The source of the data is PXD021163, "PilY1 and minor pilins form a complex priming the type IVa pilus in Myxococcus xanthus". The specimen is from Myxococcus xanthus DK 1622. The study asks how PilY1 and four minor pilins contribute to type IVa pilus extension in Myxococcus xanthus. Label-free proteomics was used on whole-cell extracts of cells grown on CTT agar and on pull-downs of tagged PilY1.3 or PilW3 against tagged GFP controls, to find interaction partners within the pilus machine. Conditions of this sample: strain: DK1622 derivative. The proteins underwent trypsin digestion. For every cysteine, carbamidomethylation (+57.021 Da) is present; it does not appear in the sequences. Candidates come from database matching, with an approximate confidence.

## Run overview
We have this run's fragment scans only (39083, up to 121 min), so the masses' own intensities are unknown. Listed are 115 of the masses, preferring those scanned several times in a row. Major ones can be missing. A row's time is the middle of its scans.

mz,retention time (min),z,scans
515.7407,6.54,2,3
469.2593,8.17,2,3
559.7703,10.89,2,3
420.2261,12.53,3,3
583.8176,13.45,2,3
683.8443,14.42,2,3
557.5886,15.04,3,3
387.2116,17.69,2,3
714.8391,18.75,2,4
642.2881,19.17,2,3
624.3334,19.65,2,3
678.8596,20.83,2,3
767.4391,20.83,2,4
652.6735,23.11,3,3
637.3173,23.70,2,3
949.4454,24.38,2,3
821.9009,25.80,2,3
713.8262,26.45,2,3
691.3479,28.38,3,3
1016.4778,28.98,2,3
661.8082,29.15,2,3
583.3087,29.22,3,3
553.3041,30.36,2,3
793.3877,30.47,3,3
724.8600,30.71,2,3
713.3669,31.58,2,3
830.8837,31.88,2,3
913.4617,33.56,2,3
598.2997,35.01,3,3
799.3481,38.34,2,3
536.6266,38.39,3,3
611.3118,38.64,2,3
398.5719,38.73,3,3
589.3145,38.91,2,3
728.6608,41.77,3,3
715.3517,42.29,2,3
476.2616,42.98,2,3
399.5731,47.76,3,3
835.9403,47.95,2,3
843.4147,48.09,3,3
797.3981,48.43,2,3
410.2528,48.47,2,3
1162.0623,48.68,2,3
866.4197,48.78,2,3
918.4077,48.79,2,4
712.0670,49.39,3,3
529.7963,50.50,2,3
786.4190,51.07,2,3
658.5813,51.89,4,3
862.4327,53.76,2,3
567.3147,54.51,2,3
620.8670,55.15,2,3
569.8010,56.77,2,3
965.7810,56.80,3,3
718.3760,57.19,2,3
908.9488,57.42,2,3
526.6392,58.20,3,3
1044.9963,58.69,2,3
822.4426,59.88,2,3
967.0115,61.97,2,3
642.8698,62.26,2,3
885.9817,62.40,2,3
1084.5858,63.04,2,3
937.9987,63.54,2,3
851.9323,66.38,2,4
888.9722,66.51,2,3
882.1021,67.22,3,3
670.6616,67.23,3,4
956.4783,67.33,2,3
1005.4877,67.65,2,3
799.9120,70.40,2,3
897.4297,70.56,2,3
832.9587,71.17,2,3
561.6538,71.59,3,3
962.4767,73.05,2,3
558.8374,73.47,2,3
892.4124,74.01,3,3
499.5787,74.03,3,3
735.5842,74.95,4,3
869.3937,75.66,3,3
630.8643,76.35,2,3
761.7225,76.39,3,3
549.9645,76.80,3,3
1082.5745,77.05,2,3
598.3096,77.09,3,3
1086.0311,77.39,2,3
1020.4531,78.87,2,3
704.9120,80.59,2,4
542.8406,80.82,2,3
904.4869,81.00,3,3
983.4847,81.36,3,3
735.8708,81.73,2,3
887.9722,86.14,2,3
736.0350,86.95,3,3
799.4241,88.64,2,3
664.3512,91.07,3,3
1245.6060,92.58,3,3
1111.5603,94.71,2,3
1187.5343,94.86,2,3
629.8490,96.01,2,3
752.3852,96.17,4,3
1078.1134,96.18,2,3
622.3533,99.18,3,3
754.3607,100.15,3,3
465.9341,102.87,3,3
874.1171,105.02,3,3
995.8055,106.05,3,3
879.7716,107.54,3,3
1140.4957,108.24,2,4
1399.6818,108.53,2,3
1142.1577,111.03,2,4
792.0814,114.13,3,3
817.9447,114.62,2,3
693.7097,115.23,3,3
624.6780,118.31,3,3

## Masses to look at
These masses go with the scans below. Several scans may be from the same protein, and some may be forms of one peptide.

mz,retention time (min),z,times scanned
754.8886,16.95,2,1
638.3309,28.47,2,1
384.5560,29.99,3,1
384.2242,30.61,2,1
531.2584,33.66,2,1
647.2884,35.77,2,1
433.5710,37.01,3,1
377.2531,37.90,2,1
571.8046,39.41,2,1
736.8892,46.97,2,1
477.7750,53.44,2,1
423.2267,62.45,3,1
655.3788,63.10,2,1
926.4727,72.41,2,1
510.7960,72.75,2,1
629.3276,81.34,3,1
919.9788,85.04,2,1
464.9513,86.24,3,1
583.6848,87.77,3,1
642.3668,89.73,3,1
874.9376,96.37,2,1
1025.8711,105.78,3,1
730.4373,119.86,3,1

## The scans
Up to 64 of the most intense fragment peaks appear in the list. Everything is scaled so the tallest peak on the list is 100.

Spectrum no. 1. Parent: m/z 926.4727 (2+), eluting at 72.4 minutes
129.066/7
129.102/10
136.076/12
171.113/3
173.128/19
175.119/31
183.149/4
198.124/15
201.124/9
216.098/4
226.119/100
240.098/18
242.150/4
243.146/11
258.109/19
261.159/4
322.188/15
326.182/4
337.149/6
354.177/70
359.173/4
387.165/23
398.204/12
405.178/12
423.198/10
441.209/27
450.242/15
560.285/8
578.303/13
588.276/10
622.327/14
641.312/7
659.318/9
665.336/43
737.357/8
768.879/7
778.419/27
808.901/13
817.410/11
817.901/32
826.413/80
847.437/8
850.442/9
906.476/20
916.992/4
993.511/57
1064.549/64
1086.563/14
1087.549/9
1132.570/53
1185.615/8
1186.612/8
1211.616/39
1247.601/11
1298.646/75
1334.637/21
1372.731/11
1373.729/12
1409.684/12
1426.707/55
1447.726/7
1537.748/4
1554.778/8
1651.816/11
Fragment matches:
y1 +R: 175.119
y2 +F: 322.188
y3 +Q: 450.242
y4 +Q: 578.303
y5 +S: 665.336
y6 +L: 778.419
y7 +Q: 906.476
y8 +S: 993.511
y9 +A: 1064.549
y10 +F: 1211.616
y11 +S: 1298.646
y12 +Q: 1426.707
y13 +Q: 1554.778
y14 +P: 1651.816
y14 2+: 826.413
b2 +SL: 201.124
y11-NH3 2+: 641.312
y12-NH3: 1409.684
y13-NH3: 1537.748
y13-H2O 2+: 768.879
y14-H2O 2+: 817.410
y14-NH3 2+: 817.901
a2: 173.128
internal PQ-CO: 198.124
internal QS: 216.098
internal PQ: 226.119
internal QL: 242.150
internal PQQ: 354.177
internal PQQS: 441.209
internal PQQSF: 588.276
internal PQQSFA: 659.318
Match: SLPQQSFASQLSQQFR
Reliability: 99%
From: Methyl-accepting chemotaxis protein (MXAN_6027, Q1CZL1)
Probably mixed in: EQFLSDPNALDATFQR, charge 2, m/z 926.45; its peaks: b2 258.109, b3 405.178, y5 622.327, y6 737.357, y7 850.442, y10 1132.570, y11 1247.601, y12 1334.637, y13 1447.726

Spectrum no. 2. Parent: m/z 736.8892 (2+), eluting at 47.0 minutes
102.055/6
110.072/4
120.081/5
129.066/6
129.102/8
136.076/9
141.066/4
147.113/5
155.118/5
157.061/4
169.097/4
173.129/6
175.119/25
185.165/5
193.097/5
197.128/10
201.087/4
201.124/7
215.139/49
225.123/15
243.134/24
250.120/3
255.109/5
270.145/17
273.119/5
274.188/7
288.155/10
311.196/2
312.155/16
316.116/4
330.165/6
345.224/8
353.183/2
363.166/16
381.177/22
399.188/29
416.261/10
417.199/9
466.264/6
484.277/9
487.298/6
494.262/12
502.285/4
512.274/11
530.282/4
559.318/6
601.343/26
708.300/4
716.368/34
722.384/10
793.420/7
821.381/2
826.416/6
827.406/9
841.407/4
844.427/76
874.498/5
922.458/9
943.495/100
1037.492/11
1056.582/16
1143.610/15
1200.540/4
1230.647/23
Fragment matches:
y1 +R: 175.119
y2 +V: 274.188
y3 +A: 345.224
y4 +A: 416.261
y5 +A: 487.298
y6 +N: 601.343
y7 +D: 716.368
y8 +Q: 844.427
y9 +V: 943.495
y10 +I: 1056.582
y11 +S: 1143.610
y12 +S: 1230.647
b2 +EL: 243.134
b3 +S: 330.165
b4 +S: 417.199
b5 +I: 530.282
y8-H2O: 826.416
y8-NH3: 827.406
b2-H2O: 225.123
b3-H2O: 312.155
b4-H2O: 399.188
b5-H2O: 512.274
a1: 102.055
a2: 215.139
a5: 502.285
internal LS-CO: 173.129
internal LS: 201.124
internal LSS-H2O: 270.145
internal LSS: 288.155
Match: ELSSIVQDNAAAVR
Reliability: 99%
From: Methyl-accepting chemotaxis protein (MXAN_6027, Q1CZL1)
Probably mixed in: GTNYDEAYAEALR, charge 2, m/z 736.84; its peaks: b3 273.119, y5 559.318, y6 722.384, y7 793.420, y8 922.458, y9 1037.492

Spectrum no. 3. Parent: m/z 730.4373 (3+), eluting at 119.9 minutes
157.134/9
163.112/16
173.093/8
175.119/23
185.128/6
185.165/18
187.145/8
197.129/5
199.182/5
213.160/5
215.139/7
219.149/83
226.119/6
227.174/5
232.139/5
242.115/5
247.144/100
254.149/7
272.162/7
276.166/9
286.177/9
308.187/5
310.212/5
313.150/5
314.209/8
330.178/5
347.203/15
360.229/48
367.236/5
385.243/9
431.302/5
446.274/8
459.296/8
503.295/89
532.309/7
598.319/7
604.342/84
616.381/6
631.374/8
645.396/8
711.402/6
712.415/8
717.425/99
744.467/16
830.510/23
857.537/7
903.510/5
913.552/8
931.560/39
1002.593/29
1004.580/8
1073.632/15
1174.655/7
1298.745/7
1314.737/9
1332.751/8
Fragment matches:
y1 +R: 175.119
y2 +T: 276.166
y3 +A: 347.203
y4 +V: 446.274
y5 +G: 503.295
y6 +T: 604.342
y7 +L: 717.425
y8 +L: 830.510
y9 +T: 931.560
y10 +A: 1002.593
y11 +A: 1073.632
y14 +SAT: 1332.751
b2 +FV: 247.144
b3 +L: 360.229
b4 +V: 459.296
b6 +TA: 631.374
b7 +L: 744.467
y3-NH3: 330.178
y9-H2O: 913.552
y14-H2O: 1314.737
a2: 219.149
a4: 431.302
internal AL-CO: 157.134
internal TA: 173.093
internal AL: 185.128
internal VL-CO: 185.165
internal TL-CO: 187.145
internal TL-H2O: 197.129
internal LI-CO: 199.182
internal VL: 213.160
internal TL: 215.139
internal LI: 227.174
internal VTA-H2O: 254.149
internal VTA: 272.162
internal TAL: 286.177
internal LVT: 314.209
internal LVTA: 385.243
Match: FVLVTALISATAATLLTGVATR
Reliability: 99%
From: Methyl-accepting chemotaxis protein (MXAN_6027, Q1CZL1)

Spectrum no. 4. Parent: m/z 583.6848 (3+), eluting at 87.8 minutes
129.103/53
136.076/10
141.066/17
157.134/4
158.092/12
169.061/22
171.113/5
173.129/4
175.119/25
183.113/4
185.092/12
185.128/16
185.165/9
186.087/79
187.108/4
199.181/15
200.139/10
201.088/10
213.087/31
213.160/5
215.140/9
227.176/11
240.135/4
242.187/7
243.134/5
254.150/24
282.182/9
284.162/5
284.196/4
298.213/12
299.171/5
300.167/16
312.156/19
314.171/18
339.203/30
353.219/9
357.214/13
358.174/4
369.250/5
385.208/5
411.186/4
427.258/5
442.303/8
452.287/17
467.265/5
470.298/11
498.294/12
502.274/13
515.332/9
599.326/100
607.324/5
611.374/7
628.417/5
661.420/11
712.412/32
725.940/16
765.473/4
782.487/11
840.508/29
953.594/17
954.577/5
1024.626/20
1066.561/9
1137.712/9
Fragment matches:
y1 +R: 175.119
y5: 502.274
y6 +P: 599.326
y6 2+: 300.167
y7 +L: 712.412
y8 +K: 840.508
y9 +L: 953.594
y10 +A: 1024.626
y11 +L: 1137.712
y13 2+ +AL: 661.420
y14 2+ +E: 725.940
y15 2+ +I: 782.487
b2 +AN: 186.087
b3 +I: 299.171
b2-NH3: 169.061
b4-NH3: 411.186
a2: 158.092
internal AL-CO: 157.134
internal AL: 185.128
internal LL-CO: 199.181
internal EA: 201.088
internal IE-CO: 215.140
internal LL: 227.176
internal LK: 242.187
internal IE: 243.134
internal ALL: 298.213
internal IEA: 314.171
internal LPGA: 339.203
internal ALLA: 369.250
internal IEAL: 427.258
Match: ANIEALLALKLPGAAQR
Reliability: 99%
From: FeS assembly protein SufD (sufD, Q1DD58)

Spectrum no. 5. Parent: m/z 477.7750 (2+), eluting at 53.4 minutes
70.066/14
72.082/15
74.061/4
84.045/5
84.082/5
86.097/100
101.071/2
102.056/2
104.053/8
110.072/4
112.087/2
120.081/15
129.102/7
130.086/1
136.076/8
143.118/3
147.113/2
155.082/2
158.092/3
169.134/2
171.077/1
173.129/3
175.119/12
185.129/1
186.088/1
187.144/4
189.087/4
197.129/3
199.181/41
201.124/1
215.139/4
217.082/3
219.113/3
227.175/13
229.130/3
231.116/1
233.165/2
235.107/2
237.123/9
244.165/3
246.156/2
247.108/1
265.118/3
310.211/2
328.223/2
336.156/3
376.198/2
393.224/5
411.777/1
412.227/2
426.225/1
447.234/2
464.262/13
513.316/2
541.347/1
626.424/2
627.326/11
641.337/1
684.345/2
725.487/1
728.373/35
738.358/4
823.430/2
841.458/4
Fragment matches:
y1 +R: 175.119
y2 +A: 246.156
y3 +F: 393.224
y4 +A: 464.262
y5 +Y: 627.326
y6 +T: 728.373
y7 +L: 841.458
b2 +LL: 227.175
b3 +T: 328.223
y1-NH3: 158.092
y2-NH3: 229.130
y3-NH3: 376.198
y4-NH3: 447.234
y7-H2O 2+: 412.227
b3-H2O: 310.211
a2: 199.181
internal LT-CO: 187.144
internal LT-H2O: 197.129
internal LT: 215.139
internal AF: 219.113
internal YA: 235.107
internal TY-CO: 237.123
internal TY-H2O: 247.108
internal TY: 265.118
internal TYA: 336.156
imm T: 74.061
imm L/I: 86.097
imm R-NH3: 112.087
imm F: 120.081
imm Y: 136.076
Match: LLTYAFAR
Reliability: 99%
From: FeS assembly protein SufD (sufD, Q1DD58)

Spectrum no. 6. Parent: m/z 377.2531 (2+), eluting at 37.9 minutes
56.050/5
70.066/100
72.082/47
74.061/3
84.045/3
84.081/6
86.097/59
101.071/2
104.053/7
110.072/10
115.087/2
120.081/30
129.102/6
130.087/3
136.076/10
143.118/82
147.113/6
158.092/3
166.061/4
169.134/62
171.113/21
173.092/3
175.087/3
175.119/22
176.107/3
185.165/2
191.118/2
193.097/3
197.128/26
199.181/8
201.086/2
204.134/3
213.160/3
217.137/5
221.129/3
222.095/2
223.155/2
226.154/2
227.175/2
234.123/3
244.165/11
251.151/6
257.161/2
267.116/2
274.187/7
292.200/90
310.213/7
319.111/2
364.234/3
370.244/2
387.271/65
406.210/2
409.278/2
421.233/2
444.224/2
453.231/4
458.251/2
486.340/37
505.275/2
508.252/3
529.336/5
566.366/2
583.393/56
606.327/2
Fragment matches:
y1 +R: 175.119
y2 +V: 274.187
y3 +L: 387.271
y4 +V: 486.340
y5 +P: 583.393
y5 2+: 292.200
b2 +AV: 171.113
y1-NH3: 158.092
y2-NH3: 257.161
y3-NH3: 370.244
y5-NH3: 566.366
a2: 143.118
internal VP-CO: 169.134
internal VL-CO: 185.165
internal VP: 197.128
internal VL: 213.160
internal PVL: 310.213
internal VPVL: 409.278
imm P: 70.066
imm V: 72.082
imm L/I: 86.097
Match: AVPVLVR
Reliability: 99%
From: PilG (pilG, O30384)

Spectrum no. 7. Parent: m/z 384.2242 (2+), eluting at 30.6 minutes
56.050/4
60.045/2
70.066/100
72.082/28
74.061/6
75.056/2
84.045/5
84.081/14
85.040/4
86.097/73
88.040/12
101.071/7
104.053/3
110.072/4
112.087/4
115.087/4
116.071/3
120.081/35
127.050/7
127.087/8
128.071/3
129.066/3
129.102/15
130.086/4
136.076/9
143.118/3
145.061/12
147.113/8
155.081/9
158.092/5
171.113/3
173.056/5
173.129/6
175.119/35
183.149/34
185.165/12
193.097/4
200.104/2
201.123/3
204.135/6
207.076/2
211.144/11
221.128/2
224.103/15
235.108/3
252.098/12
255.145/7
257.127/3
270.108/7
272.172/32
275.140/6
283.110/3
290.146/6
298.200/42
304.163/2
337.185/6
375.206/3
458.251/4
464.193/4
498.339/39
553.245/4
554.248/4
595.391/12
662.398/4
Fragment matches:
y1 +R: 175.119
y2 +P: 272.172
y4 +IL: 498.339
y5 +P: 595.391
y5 2+: 298.200
b2 +DG: 173.056
b3 +P: 270.108
y1-NH3: 158.092
y2-NH3: 255.145
b3-H2O: 252.098
a1: 88.040
a2: 145.061
internal GP-CO: 127.087
internal GP: 155.081
internal PI-CO: 183.149
internal PI: 211.144
imm P: 70.066
imm L/I: 86.097
imm R-NH3: 112.087
Match: DGPILPR
Reliability: 90%
From: PilG (pilG, O30384)

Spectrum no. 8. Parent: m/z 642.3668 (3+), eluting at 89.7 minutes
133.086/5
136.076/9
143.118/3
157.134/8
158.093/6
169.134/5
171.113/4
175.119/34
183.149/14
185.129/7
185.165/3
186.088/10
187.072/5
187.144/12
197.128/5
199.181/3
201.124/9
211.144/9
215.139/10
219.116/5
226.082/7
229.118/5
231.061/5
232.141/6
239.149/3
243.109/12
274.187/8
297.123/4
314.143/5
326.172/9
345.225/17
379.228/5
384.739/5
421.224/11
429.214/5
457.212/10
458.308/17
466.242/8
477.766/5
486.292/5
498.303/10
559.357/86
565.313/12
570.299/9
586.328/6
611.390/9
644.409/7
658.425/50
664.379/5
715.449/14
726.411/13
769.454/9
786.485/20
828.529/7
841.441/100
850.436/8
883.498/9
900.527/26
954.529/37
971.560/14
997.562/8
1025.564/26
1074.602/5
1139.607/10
Fragment matches:
y1 +R: 175.119
y2 +V: 274.187
y3 +A: 345.225
y4 +L: 458.308
y5 +T: 559.357
y6 +V: 658.425
y7 +Q: 786.485
y8 +N: 900.527
y9 +A: 971.560
b4: 498.303
b5 +L: 611.390
b6 +D: 726.411
b7 +D: 841.441
b7 2+: 421.224
b8 +I: 954.529
b8 2+: 477.766
b9 +A: 1025.564
b10 +N: 1139.607
y1-NH3: 158.093
y7-NH3: 769.454
y7-H2O 2+: 384.739
y8-NH3: 883.498
b2-NH3: 239.149
a9: 997.562
internal AV-CO: 143.118
internal IA-CO: 157.134
internal AV: 171.113
internal IA: 185.129
internal AN: 186.088
internal TL-CO: 187.144
internal TL-H2O: 197.128
internal VT: 201.124
internal TL: 215.139
internal LD: 229.118
internal DD: 231.061
internal NQ: 243.109
internal ANQ: 314.143
Match: VRELLDDIANQVTLAVR
Reliability: 99%
From: Methyl-accepting chemotaxis protein (MXAN_6027, Q1CZL1)

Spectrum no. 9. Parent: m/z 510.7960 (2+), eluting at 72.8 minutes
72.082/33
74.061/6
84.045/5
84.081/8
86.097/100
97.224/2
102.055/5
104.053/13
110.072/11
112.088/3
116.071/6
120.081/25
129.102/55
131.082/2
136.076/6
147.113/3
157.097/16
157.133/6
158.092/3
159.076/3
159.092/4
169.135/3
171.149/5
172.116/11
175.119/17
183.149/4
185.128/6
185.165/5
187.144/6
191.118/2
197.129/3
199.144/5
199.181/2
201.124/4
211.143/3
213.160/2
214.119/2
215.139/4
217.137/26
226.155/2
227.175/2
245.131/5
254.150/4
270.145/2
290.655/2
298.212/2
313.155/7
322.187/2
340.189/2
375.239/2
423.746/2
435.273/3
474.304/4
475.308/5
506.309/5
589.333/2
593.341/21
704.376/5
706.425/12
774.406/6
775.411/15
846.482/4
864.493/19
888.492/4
Fragment matches:
y1 +R: 175.119
y2 +F: 322.187
y3 +L: 435.273
y4 +A: 506.309
y5 +S: 593.341
y6 +L: 706.425
y8 +GT: 864.493
b2 +GV: 157.097
b3 +G: 214.119
y1-NH3: 158.092
y8-H2O 2+: 423.746
a2: 129.102
internal GT-CO: 131.082
internal AL-CO: 157.133
internal GT: 159.076
internal AL: 185.128
internal TL-CO: 187.144
internal TL-H2O: 197.129
internal LS: 201.124
internal TL: 215.139
imm V: 72.082
imm T: 74.061
imm L/I: 86.097
imm R-NH3: 112.088
imm F: 120.081
Match: GVGTLSALFR
Reliability: 99%
From: histidine kinase (MXAN_0399, Q1DFA3)

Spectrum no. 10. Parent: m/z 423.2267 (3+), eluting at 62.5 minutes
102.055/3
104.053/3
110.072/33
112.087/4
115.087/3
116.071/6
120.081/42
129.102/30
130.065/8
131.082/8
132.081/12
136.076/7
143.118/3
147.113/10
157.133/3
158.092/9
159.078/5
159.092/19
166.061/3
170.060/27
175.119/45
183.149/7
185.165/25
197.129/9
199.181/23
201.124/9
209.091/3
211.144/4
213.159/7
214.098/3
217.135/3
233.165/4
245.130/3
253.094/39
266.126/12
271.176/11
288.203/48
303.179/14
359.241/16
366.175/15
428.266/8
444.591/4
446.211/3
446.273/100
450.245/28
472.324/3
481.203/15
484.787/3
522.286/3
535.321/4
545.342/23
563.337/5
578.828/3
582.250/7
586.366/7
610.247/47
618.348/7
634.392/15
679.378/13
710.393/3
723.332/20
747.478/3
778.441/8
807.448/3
Fragment matches:
y1 +R: 175.119
y2 +L: 288.203
y3 +A: 359.241
y4 +S: 446.273
y5 +V: 545.342
b2 +DH: 253.094
b3 +I: 366.175
b4 +D: 481.203
b5 +E: 610.247
b6 +L: 723.332
y1-NH3: 158.092
y2-NH3: 271.176
y4-H2O: 428.266
b8-H2O 2+: 446.211
a5: 582.250
internal SA-CO: 131.082
internal SA: 159.078
internal LV-CO: 185.165
internal LV: 213.159
imm E: 102.055
imm H: 110.072
imm R-NH3: 112.087
Match: DHIDELVSALR
Reliability: 99%
From: Methyl-accepting chemotaxis protein (MXAN_6027, Q1CZL1)

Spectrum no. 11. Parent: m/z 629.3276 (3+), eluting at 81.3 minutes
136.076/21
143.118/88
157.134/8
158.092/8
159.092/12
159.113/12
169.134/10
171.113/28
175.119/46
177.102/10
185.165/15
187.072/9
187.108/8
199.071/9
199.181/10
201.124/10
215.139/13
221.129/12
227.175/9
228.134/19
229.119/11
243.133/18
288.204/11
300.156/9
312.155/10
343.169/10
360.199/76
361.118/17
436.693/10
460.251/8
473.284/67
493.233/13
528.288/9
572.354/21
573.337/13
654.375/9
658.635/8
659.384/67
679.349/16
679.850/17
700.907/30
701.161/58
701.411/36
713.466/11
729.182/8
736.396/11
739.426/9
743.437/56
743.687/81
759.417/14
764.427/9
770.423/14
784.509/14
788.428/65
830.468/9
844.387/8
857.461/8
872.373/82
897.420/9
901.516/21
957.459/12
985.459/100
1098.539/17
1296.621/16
Fragment matches:
y1 +R: 175.119
y3 +GQ: 360.199
y4 +L: 473.284
y5 +V: 572.354
y6 +S: 659.384
y7 +E: 788.428
y8 +L: 901.516
b2 +DA: 187.072
b8: 872.373
b8 2+: 436.693
b9 +L: 985.459
b9 2+: 493.233
b10 +L: 1098.539
y1-NH3: 158.092
y3-NH3: 343.169
y7-H2O: 770.423
a9: 957.459
internal AV-CO: 143.118
internal SV-CO: 159.113
internal AV: 171.113
internal SV: 187.108
internal LL-CO: 199.181
internal EL-CO: 215.139
internal LL: 227.175
internal EL: 243.133
internal GEL: 300.156
Match: DAVREDGELLESVLGQR
Reliability: 99%
From: FeS assembly protein SufD (sufD, Q1DD58)

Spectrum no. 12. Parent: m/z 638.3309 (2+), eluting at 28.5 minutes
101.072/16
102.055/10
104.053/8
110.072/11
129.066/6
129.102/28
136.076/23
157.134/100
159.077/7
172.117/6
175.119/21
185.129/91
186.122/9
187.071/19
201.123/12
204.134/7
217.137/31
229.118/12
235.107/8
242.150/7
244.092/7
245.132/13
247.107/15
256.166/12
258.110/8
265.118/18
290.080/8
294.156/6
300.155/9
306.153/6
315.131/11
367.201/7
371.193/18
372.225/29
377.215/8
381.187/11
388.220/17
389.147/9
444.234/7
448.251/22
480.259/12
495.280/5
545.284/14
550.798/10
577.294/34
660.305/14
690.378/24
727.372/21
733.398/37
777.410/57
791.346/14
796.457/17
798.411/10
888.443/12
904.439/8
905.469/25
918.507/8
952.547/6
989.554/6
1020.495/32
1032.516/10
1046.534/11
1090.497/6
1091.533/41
Fragment matches:
y1 +R: 175.119
y3 +TT: 377.215
y4 +A: 448.251
y5 +E: 577.294
y6 +I: 690.378
y7 +S: 777.410
y8 +Q: 905.469
y9 +D: 1020.495
y10 +A: 1091.533
b2 +AL: 185.129
b3 +A: 256.166
b4 +D: 371.193
y8-NH3: 888.443
y8-H2O 2+: 444.234
a2: 157.134
internal AD-CO: 159.077
internal AD: 187.071
internal SI: 201.123
internal DQ: 244.092
internal LAD: 300.155
internal ADQ: 315.131
imm Q: 101.072
imm E: 102.055
Match: ALADQSIEATTR
Reliability: 99%
From: Methyl-accepting chemotaxis protein (MXAN_6027, Q1CZL1)
Probably mixed in: MIYAAPNQPGSK, charge 2, m/z 638.82; its peaks: b2 245.132, y4 388.220, y7 727.372, y8 798.411, y10 1032.516

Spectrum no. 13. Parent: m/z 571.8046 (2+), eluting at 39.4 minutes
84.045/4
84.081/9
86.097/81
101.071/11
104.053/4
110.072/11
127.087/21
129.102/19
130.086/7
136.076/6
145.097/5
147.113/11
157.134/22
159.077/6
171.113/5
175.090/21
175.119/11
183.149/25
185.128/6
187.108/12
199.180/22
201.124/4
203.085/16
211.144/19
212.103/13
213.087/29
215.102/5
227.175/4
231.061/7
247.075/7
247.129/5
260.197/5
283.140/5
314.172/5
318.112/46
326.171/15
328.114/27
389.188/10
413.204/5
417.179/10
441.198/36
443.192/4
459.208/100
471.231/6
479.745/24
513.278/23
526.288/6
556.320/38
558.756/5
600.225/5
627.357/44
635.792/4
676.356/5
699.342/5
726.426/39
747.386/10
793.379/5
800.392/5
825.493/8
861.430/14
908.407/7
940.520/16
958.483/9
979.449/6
Fragment matches:
y1 +R: 175.119
y6: 556.320
y7 +A: 627.357
y8 +V: 726.426
y9 +V: 825.493
y10 +D: 940.520
b2 +AM: 203.085
b3 +D: 318.112
b4 +V: 417.179
a2: 175.090
a4: 389.188
internal DVV: 314.172
imm M: 104.053
Match: AMDVVAPVAGGR
Reliability: 99%
From: Methyl-accepting chemotaxis protein (MXAN_6027, Q1CZL1)

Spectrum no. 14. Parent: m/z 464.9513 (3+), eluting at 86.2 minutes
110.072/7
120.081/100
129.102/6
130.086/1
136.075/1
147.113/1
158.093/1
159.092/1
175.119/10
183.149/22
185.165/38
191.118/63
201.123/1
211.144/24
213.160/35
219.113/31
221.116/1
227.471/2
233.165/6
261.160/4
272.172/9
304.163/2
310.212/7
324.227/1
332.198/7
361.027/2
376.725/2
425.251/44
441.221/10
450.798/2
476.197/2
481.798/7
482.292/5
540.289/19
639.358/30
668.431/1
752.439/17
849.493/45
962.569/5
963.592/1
Fragment matches:
y1 +R: 175.119
y2 +E: 304.163
y3 +H: 441.221
y3 2+: 221.116
y4 +V: 540.289
y5 +V: 639.358
y6 +L: 752.439
y6 2+: 376.725
y7 +P: 849.493
y7 2+: 425.251
y8 +L: 962.569
y8 2+: 481.798
b2 +AF: 219.113
b3 +L: 332.198
y1-NH3: 158.093
a2: 191.118
internal LP-CO: 183.149
internal LV-CO: 185.165
internal LP: 211.144
internal LV: 213.160
internal FL-CO: 233.165
internal FL: 261.160
internal VLP: 310.212
internal LPL: 324.227
imm H: 110.072
imm F: 120.081
Match: AFLVLPLVVHER
Reliability: 99%
From: histidine kinase (MXAN_0399, Q1DFA3)

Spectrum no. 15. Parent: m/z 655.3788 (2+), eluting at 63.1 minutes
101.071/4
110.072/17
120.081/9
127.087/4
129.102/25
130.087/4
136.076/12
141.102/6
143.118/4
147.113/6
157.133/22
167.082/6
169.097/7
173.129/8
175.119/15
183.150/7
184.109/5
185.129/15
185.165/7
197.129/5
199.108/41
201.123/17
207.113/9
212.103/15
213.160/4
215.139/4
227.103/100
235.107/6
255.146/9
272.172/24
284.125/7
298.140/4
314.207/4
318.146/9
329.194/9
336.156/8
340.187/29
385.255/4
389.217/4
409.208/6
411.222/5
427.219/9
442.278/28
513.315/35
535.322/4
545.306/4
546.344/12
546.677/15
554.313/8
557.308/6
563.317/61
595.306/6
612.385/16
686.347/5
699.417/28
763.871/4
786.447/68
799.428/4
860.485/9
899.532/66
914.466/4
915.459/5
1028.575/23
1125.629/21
Fragment matches:
y1 +R: 175.119
y2 +P: 272.172
y3 +L: 385.255
y4 +G: 442.278
y5 +A: 513.315
y6 +V: 612.385
y7 +S: 699.417
y8 +S: 786.447
y9 +L: 899.532
y10 +E: 1028.575
y11 +P: 1125.629
y11 2+: 563.317
b2 +LA: 185.129
b4 +PE: 411.222
y2-NH3: 255.146
y11-H2O 2+: 554.313
a2: 157.133
internal AP-CO: 141.102
internal AP: 169.097
internal LS-CO: 173.129
internal PE-CO: 199.108
internal LS: 201.123
internal PE: 227.103
internal APE: 298.140
internal PEL: 340.187
internal PELS: 427.219
Match: LAPELSSVAGLPR
Reliability: 99%
From: FeS assembly protein SufD (sufD, Q1DD58)

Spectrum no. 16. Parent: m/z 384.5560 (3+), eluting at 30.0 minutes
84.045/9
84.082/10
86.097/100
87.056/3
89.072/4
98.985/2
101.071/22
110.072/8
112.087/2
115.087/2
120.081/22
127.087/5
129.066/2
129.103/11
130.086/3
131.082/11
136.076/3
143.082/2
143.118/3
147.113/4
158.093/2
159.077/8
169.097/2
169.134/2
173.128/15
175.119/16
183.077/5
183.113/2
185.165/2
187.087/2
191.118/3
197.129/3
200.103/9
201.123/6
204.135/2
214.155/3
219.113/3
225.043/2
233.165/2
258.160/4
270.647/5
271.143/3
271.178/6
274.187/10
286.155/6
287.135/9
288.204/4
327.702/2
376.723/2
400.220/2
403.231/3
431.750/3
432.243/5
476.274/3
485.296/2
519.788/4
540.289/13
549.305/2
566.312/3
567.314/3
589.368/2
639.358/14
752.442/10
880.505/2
Fragment matches:
y1 +R: 175.119
y2 +V: 274.187
y3 +E: 403.231
y4 +H: 540.289
y4 2+: 270.647
y5 +V: 639.358
y6 +I: 752.442
y6 2+: 376.723
y7 +Q: 880.505
y8 2+ +A: 476.274
y9 2+ +S: 519.788
b2 +IS: 201.123
b4 +AQ: 400.220
y1-NH3: 158.093
y7-H2O 2+: 431.750
y7-NH3 2+: 432.243
b2-H2O: 183.113
a2: 173.128
internal SA-CO: 131.082
internal SA: 159.077
internal AQ: 200.103
internal SAQ: 287.135
imm E-H2O: 84.045
imm L/I: 86.097
imm Q: 101.071
imm H: 110.072
imm R-NH3: 112.087
Match: ISAQIVHEVR
Reliability: 99%
From: a variant or close relative of histidine kinase (MXAN_0399, Q1DFA3)

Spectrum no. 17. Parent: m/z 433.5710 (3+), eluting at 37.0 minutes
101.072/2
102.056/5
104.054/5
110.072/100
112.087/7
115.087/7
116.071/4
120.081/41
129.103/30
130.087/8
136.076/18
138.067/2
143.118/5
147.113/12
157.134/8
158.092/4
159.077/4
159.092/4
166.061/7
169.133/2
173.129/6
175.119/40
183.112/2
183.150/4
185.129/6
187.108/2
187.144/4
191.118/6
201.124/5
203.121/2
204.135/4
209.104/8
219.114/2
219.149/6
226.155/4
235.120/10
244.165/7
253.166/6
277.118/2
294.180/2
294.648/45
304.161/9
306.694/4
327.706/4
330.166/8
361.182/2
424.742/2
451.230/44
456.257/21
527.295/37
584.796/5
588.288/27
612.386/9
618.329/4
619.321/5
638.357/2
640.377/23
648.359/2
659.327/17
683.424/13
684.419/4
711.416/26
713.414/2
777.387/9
Fragment matches:
y1 +R: 175.119
y2 +E: 304.161
y3 +F: 451.230
y4 +H: 588.288
y4 2+: 294.648
y5 +A: 659.327
y5 2+: 330.166
b4: 456.257
b5 +A: 527.295
b6 +L: 640.377
b7 +A: 711.416
b8 2+ +H: 424.742
y1-NH3: 158.092
y10-NH3 2+: 584.796
b2-NH3: 253.166
a6: 612.386
a7: 683.424
internal AL-CO: 157.134
internal AL: 185.129
internal AH: 209.104
internal FE: 277.118
imm E: 102.056
imm H: 110.072
imm R-NH3: 112.087
imm F: 120.081
Match: LRADALAHFER
Reliability: 99%
From: FeS assembly protein SufD (sufD, Q1DD58)

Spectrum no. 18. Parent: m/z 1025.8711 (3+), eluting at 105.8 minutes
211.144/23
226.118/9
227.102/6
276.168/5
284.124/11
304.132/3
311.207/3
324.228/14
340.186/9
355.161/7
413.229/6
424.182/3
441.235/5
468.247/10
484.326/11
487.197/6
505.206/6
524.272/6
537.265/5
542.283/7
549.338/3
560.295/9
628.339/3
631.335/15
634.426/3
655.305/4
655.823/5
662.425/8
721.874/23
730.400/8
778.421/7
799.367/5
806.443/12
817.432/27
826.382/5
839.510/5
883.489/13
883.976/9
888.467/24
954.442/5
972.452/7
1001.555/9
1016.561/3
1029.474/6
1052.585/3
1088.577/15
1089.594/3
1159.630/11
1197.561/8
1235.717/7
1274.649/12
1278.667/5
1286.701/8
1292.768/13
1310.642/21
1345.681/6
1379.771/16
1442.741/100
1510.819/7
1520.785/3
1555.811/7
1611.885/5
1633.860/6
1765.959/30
Fragment matches:
y2 +TR: 276.168
y3 +H: 413.229
y4 +F: 560.295
y5 +A: 631.335
y6 +V: 730.400
y7 +S: 817.432
y8 +A: 888.467
y9 +L: 1001.555
y10 +S: 1088.577
y11 +A: 1159.630
y12 +D: 1274.649
y13 +A: 1345.681
y14 +P: 1442.741
y14 2+: 721.874
y15 +L: 1555.811
y15 2+: 778.421
y17 +PL: 1765.959
y17 2+: 883.489
y21 2+: 1052.585
b3 +AMT: 304.132
b6 +GGS: 505.206
b10: 972.452
b11 +G: 1029.474
b13 +PA: 1197.561
b14 +L: 1310.642
b16 +PL: 1520.785
b17 +L: 1633.860
y4-H2O: 542.283
b6-H2O: 487.197
b9-H2O: 826.382
b10-H2O: 954.442
internal LP: 211.144
internal GPA: 226.118
internal PE: 227.102
internal PAD: 284.124
internal LPL: 324.228
internal PEL: 340.186
internal PADA: 355.161
internal PELQ: 468.247
Match: AMTGGSPELQGPALPLLPADASLASVAFHTR
Reliability: 50%
Close rivals: AMTGGSPELQGPALPLIPADASLASVAFHTR (50%)
Leucine and isoleucine cannot be told apart here.
From: histidine kinase (MXAN_0399, Q1DFA3)

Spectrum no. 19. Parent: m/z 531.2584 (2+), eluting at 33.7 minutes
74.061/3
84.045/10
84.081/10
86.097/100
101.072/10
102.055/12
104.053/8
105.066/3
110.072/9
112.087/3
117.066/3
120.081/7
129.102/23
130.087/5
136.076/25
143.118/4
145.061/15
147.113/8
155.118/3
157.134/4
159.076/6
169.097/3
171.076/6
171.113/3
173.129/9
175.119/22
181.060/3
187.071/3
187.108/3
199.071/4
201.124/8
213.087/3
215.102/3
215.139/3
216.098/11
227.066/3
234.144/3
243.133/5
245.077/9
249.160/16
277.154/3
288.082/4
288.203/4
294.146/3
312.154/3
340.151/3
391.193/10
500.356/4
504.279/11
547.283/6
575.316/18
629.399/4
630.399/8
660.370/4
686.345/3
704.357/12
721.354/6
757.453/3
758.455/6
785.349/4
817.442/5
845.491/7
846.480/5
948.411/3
Fragment matches:
y1 +R: 175.119
y3 +SE: 391.193
y4 +L: 504.279
y5 +A: 575.316
y6 +E: 704.357
y7 +L: 817.442
b2 +ED: 245.077
y6-H2O: 686.345
b2-H2O: 227.066
b3-H2O: 340.151
a1: 102.055
imm E-H2O: 84.045
imm L/I: 86.097
imm R-NH3: 112.087
Match: EDLEALSER
Reliability: 99%
From: 8-amino-7-oxononanoate synthase (bioF, Q1DCV8)

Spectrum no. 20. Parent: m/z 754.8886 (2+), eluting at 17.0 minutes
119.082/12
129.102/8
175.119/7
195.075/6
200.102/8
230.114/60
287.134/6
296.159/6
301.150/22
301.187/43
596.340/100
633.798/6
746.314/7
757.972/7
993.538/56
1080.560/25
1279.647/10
Fragment matches:
y3 +PGK: 301.187
y6 +PPT: 596.340
y10: 993.538
y11 +S: 1080.560
b2 +TQ: 230.114
b3 +A: 301.150
y1-H2O: 129.102
internal QA: 200.102
internal AQS: 287.134
internal TPP: 296.159
Match: TQAQSPAQTPPTPGK
Reliability: 90%
From: Lipoprotein (MXAN_2302, Q1DA01)

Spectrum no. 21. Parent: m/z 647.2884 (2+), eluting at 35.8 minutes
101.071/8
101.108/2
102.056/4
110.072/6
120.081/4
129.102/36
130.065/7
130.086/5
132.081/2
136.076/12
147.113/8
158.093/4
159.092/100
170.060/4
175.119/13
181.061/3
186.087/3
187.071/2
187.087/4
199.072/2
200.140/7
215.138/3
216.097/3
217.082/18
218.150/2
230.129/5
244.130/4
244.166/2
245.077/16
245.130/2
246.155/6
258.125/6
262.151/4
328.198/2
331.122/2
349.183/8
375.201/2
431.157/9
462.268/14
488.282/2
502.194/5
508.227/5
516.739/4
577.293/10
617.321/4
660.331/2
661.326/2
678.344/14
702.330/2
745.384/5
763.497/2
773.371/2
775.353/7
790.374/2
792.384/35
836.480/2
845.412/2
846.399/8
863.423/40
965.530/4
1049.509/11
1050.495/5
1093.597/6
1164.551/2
Fragment matches:
y1 +R: 175.119
y2 +S: 262.151
y3 +S: 349.183
y4 +L: 462.268
y5 +D: 577.293
y6 +T: 678.344
y7 +N: 792.384
y8 +A: 863.423
y9 +W: 1049.509
b2 +DE: 245.077
b3 +W: 431.157
b4 +A: 502.194
y1-NH3: 158.093
y6-H2O: 660.331
y7-NH3: 775.353
y8-H2O: 845.412
y8-NH3: 846.399
y9-NH3 2+: 516.739
a2: 217.082
internal AN: 186.087
internal NT: 216.097
internal WA-CO: 230.129
internal WA: 258.125
internal NTD: 331.122
imm E: 102.056
imm W: 159.092
Match: DEWANTDLSSR
Reliability: 99%
From: PilG (pilG, O30384)

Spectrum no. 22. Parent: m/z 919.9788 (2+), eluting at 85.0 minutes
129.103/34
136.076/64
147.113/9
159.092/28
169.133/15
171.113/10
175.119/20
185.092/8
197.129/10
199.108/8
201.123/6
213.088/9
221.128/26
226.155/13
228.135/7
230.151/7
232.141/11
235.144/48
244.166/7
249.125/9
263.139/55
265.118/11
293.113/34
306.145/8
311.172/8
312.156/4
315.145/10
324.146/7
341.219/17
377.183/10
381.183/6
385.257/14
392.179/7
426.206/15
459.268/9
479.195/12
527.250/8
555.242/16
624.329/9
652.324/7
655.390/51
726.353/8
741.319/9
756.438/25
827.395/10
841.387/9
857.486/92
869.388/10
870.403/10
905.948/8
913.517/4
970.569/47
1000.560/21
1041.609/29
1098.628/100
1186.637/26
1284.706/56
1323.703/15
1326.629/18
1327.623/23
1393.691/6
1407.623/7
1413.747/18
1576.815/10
Fragment matches:
y1 +R: 175.119
y2 +G: 232.141
y4 +NL: 459.268
y6 +PV: 655.390
y7 +T: 756.438
y8 +T: 857.486
y9 +I: 970.569
y10 +A: 1041.609
y11 +G: 1098.628
y12 +W: 1284.706
y13 +E: 1413.747
y14 +Y: 1576.815
b2 +YV: 263.139
b3 +Y: 426.206
b4 +E: 555.242
b5 +W: 741.319
b7 +GA: 869.388
a2: 235.144
a4: 527.250
a7: 841.387
internal PV-CO: 169.133
internal LG: 171.113
internal PV: 197.129
internal TP: 199.108
internal NL: 228.135
internal YE-CO: 265.118
internal YE: 293.113
internal PVN: 311.172
internal WGA: 315.145
internal YEW: 479.195
imm Y: 136.076
imm W: 159.092
Match: YVYEWGAITTPVNLGR
Reliability: 99%
From: PilG (pilG, O30384)

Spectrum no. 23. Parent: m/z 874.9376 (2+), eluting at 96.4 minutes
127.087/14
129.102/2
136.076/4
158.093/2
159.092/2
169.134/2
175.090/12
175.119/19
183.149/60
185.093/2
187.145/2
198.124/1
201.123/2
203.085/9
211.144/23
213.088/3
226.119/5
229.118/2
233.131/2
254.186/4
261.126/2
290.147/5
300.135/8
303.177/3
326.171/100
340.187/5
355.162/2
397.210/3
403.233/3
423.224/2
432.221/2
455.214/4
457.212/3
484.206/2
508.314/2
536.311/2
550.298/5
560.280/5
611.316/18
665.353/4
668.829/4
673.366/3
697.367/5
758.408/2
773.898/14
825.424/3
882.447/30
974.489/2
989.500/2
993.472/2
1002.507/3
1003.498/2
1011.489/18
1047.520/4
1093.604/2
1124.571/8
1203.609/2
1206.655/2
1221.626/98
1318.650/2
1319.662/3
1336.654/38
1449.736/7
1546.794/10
Fragment matches:
y1 +R: 175.119
y2 +D: 290.147
y3 +I: 403.233
y4 +F: 550.298
y5 +F: 697.367
y6 +Q: 825.424
y7 +G: 882.447
y8 +E: 1011.489
y9 +L: 1124.571
y10 +P: 1221.626
y10 2+: 611.316
y11 +D: 1336.654
y11 2+: 668.829
y12 +I: 1449.736
y13 +P: 1546.794
y13 2+: 773.898
b2 +AM: 203.085
b3 +P: 300.135
y1-NH3: 158.093
y8-H2O: 993.472
y10-H2O: 1203.609
y11-H2O: 1318.650
a2: 175.090
internal PI-CO: 183.149
internal DP-CO: 185.093
internal ID-CO: 201.123
internal PI: 211.144
internal DP: 213.088
internal ID: 229.118
internal PID: 326.171
internal PLE: 340.187
internal PLEG: 397.210
internal PIDP: 423.224
internal DPLE: 455.214
internal MPID: 457.212
internal PIDPL: 536.311
internal PIDPLE: 665.353
y11-H2O iso1: 1319.662
Match: AMPIDPLEGQFFIDR
Reliability: 99%
From: PilG (pilG, O30384)

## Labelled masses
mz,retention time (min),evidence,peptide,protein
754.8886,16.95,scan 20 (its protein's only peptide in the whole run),TQAQSPAQTPPTPGK,Lipoprotein (Q1DA01) (rests on one peptide)
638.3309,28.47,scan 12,ALADQSIEATTR,Methyl-accepting chemotaxis protein (Q1CZL1)
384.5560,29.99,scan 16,ISAQIVHEVR,a variant or close relative of histidine kinase (Q1DFA3)
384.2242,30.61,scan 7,DGPILPR,pilG
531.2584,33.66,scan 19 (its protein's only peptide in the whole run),EDLEALSER,bioF (rests on one peptide)
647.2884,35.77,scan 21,DEWANTDLSSR,pilG
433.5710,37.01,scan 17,LRADALAHFER,sufD
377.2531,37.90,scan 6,AVPVLVR,pilG
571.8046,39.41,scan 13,AMDVVAPVAGGR,Methyl-accepting chemotaxis protein (Q1CZL1)
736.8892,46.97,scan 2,ELSSIVQDNAAAVR,Methyl-accepting chemotaxis protein (Q1CZL1)
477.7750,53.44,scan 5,LLTYAFAR,sufD
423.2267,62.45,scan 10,DHIDELVSALR,Methyl-accepting chemotaxis protein (Q1CZL1)
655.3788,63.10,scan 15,LAPELSSVAGLPR,sufD
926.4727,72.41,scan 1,SLPQQSFASQLSQQFR,Methyl-accepting chemotaxis protein (Q1CZL1)
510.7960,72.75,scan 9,GVGTLSALFR,histidine kinase (Q1DFA3)
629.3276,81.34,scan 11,DAVREDGELLESVLGQR,sufD
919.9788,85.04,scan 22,YVYEWGAITTPVNLGR,pilG
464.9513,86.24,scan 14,AFLVLPLVVHER,histidine kinase (Q1DFA3)
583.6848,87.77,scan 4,ANIEALLALKLPGAAQR,sufD
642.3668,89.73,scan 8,VRELLDDIANQVTLAVR,Methyl-accepting chemotaxis protein (Q1CZL1)
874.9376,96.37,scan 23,AMPIDPLEGQFFIDR,pilG
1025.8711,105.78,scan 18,AMTGGSPELQGPALPLLPADASLASVAFHTR (I or L uncertain),histidine kinase (Q1DFA3)
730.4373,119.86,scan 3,FVLVTALISATAATLLTGVATR,Methyl-accepting chemotaxis protein (Q1CZL1)

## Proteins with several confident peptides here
- Scans 1, 2, 3, 8, 10, 12 and 13: 7 peptides of Methyl-accepting chemotaxis protein (MXAN_6027, Q1CZL1). These scans cover residues 2-17, 26-47, 145-156, 167-177, 404-432 and 457-470 of its 531 residues.
- Scans 4, 5, 11, 15 and 17: 5 peptides of FeS assembly protein SufD (sufD, Q1DD58). These scans cover residues 31-41, 99-111, 120-136, 406-413 and 426-442 of its 446 residues.
- Scans 6, 7, 21, 22 and 23: 5 peptides of PilG (pilG, O30384). These scans cover residues 56-62, 117-143, 263-269 and 275-289 of its 331 residues.
- Scans 9, 14, 16 and 18: 4 peptides of histidine kinase (MXAN_0399, Q1DFA3) or of its close relatives.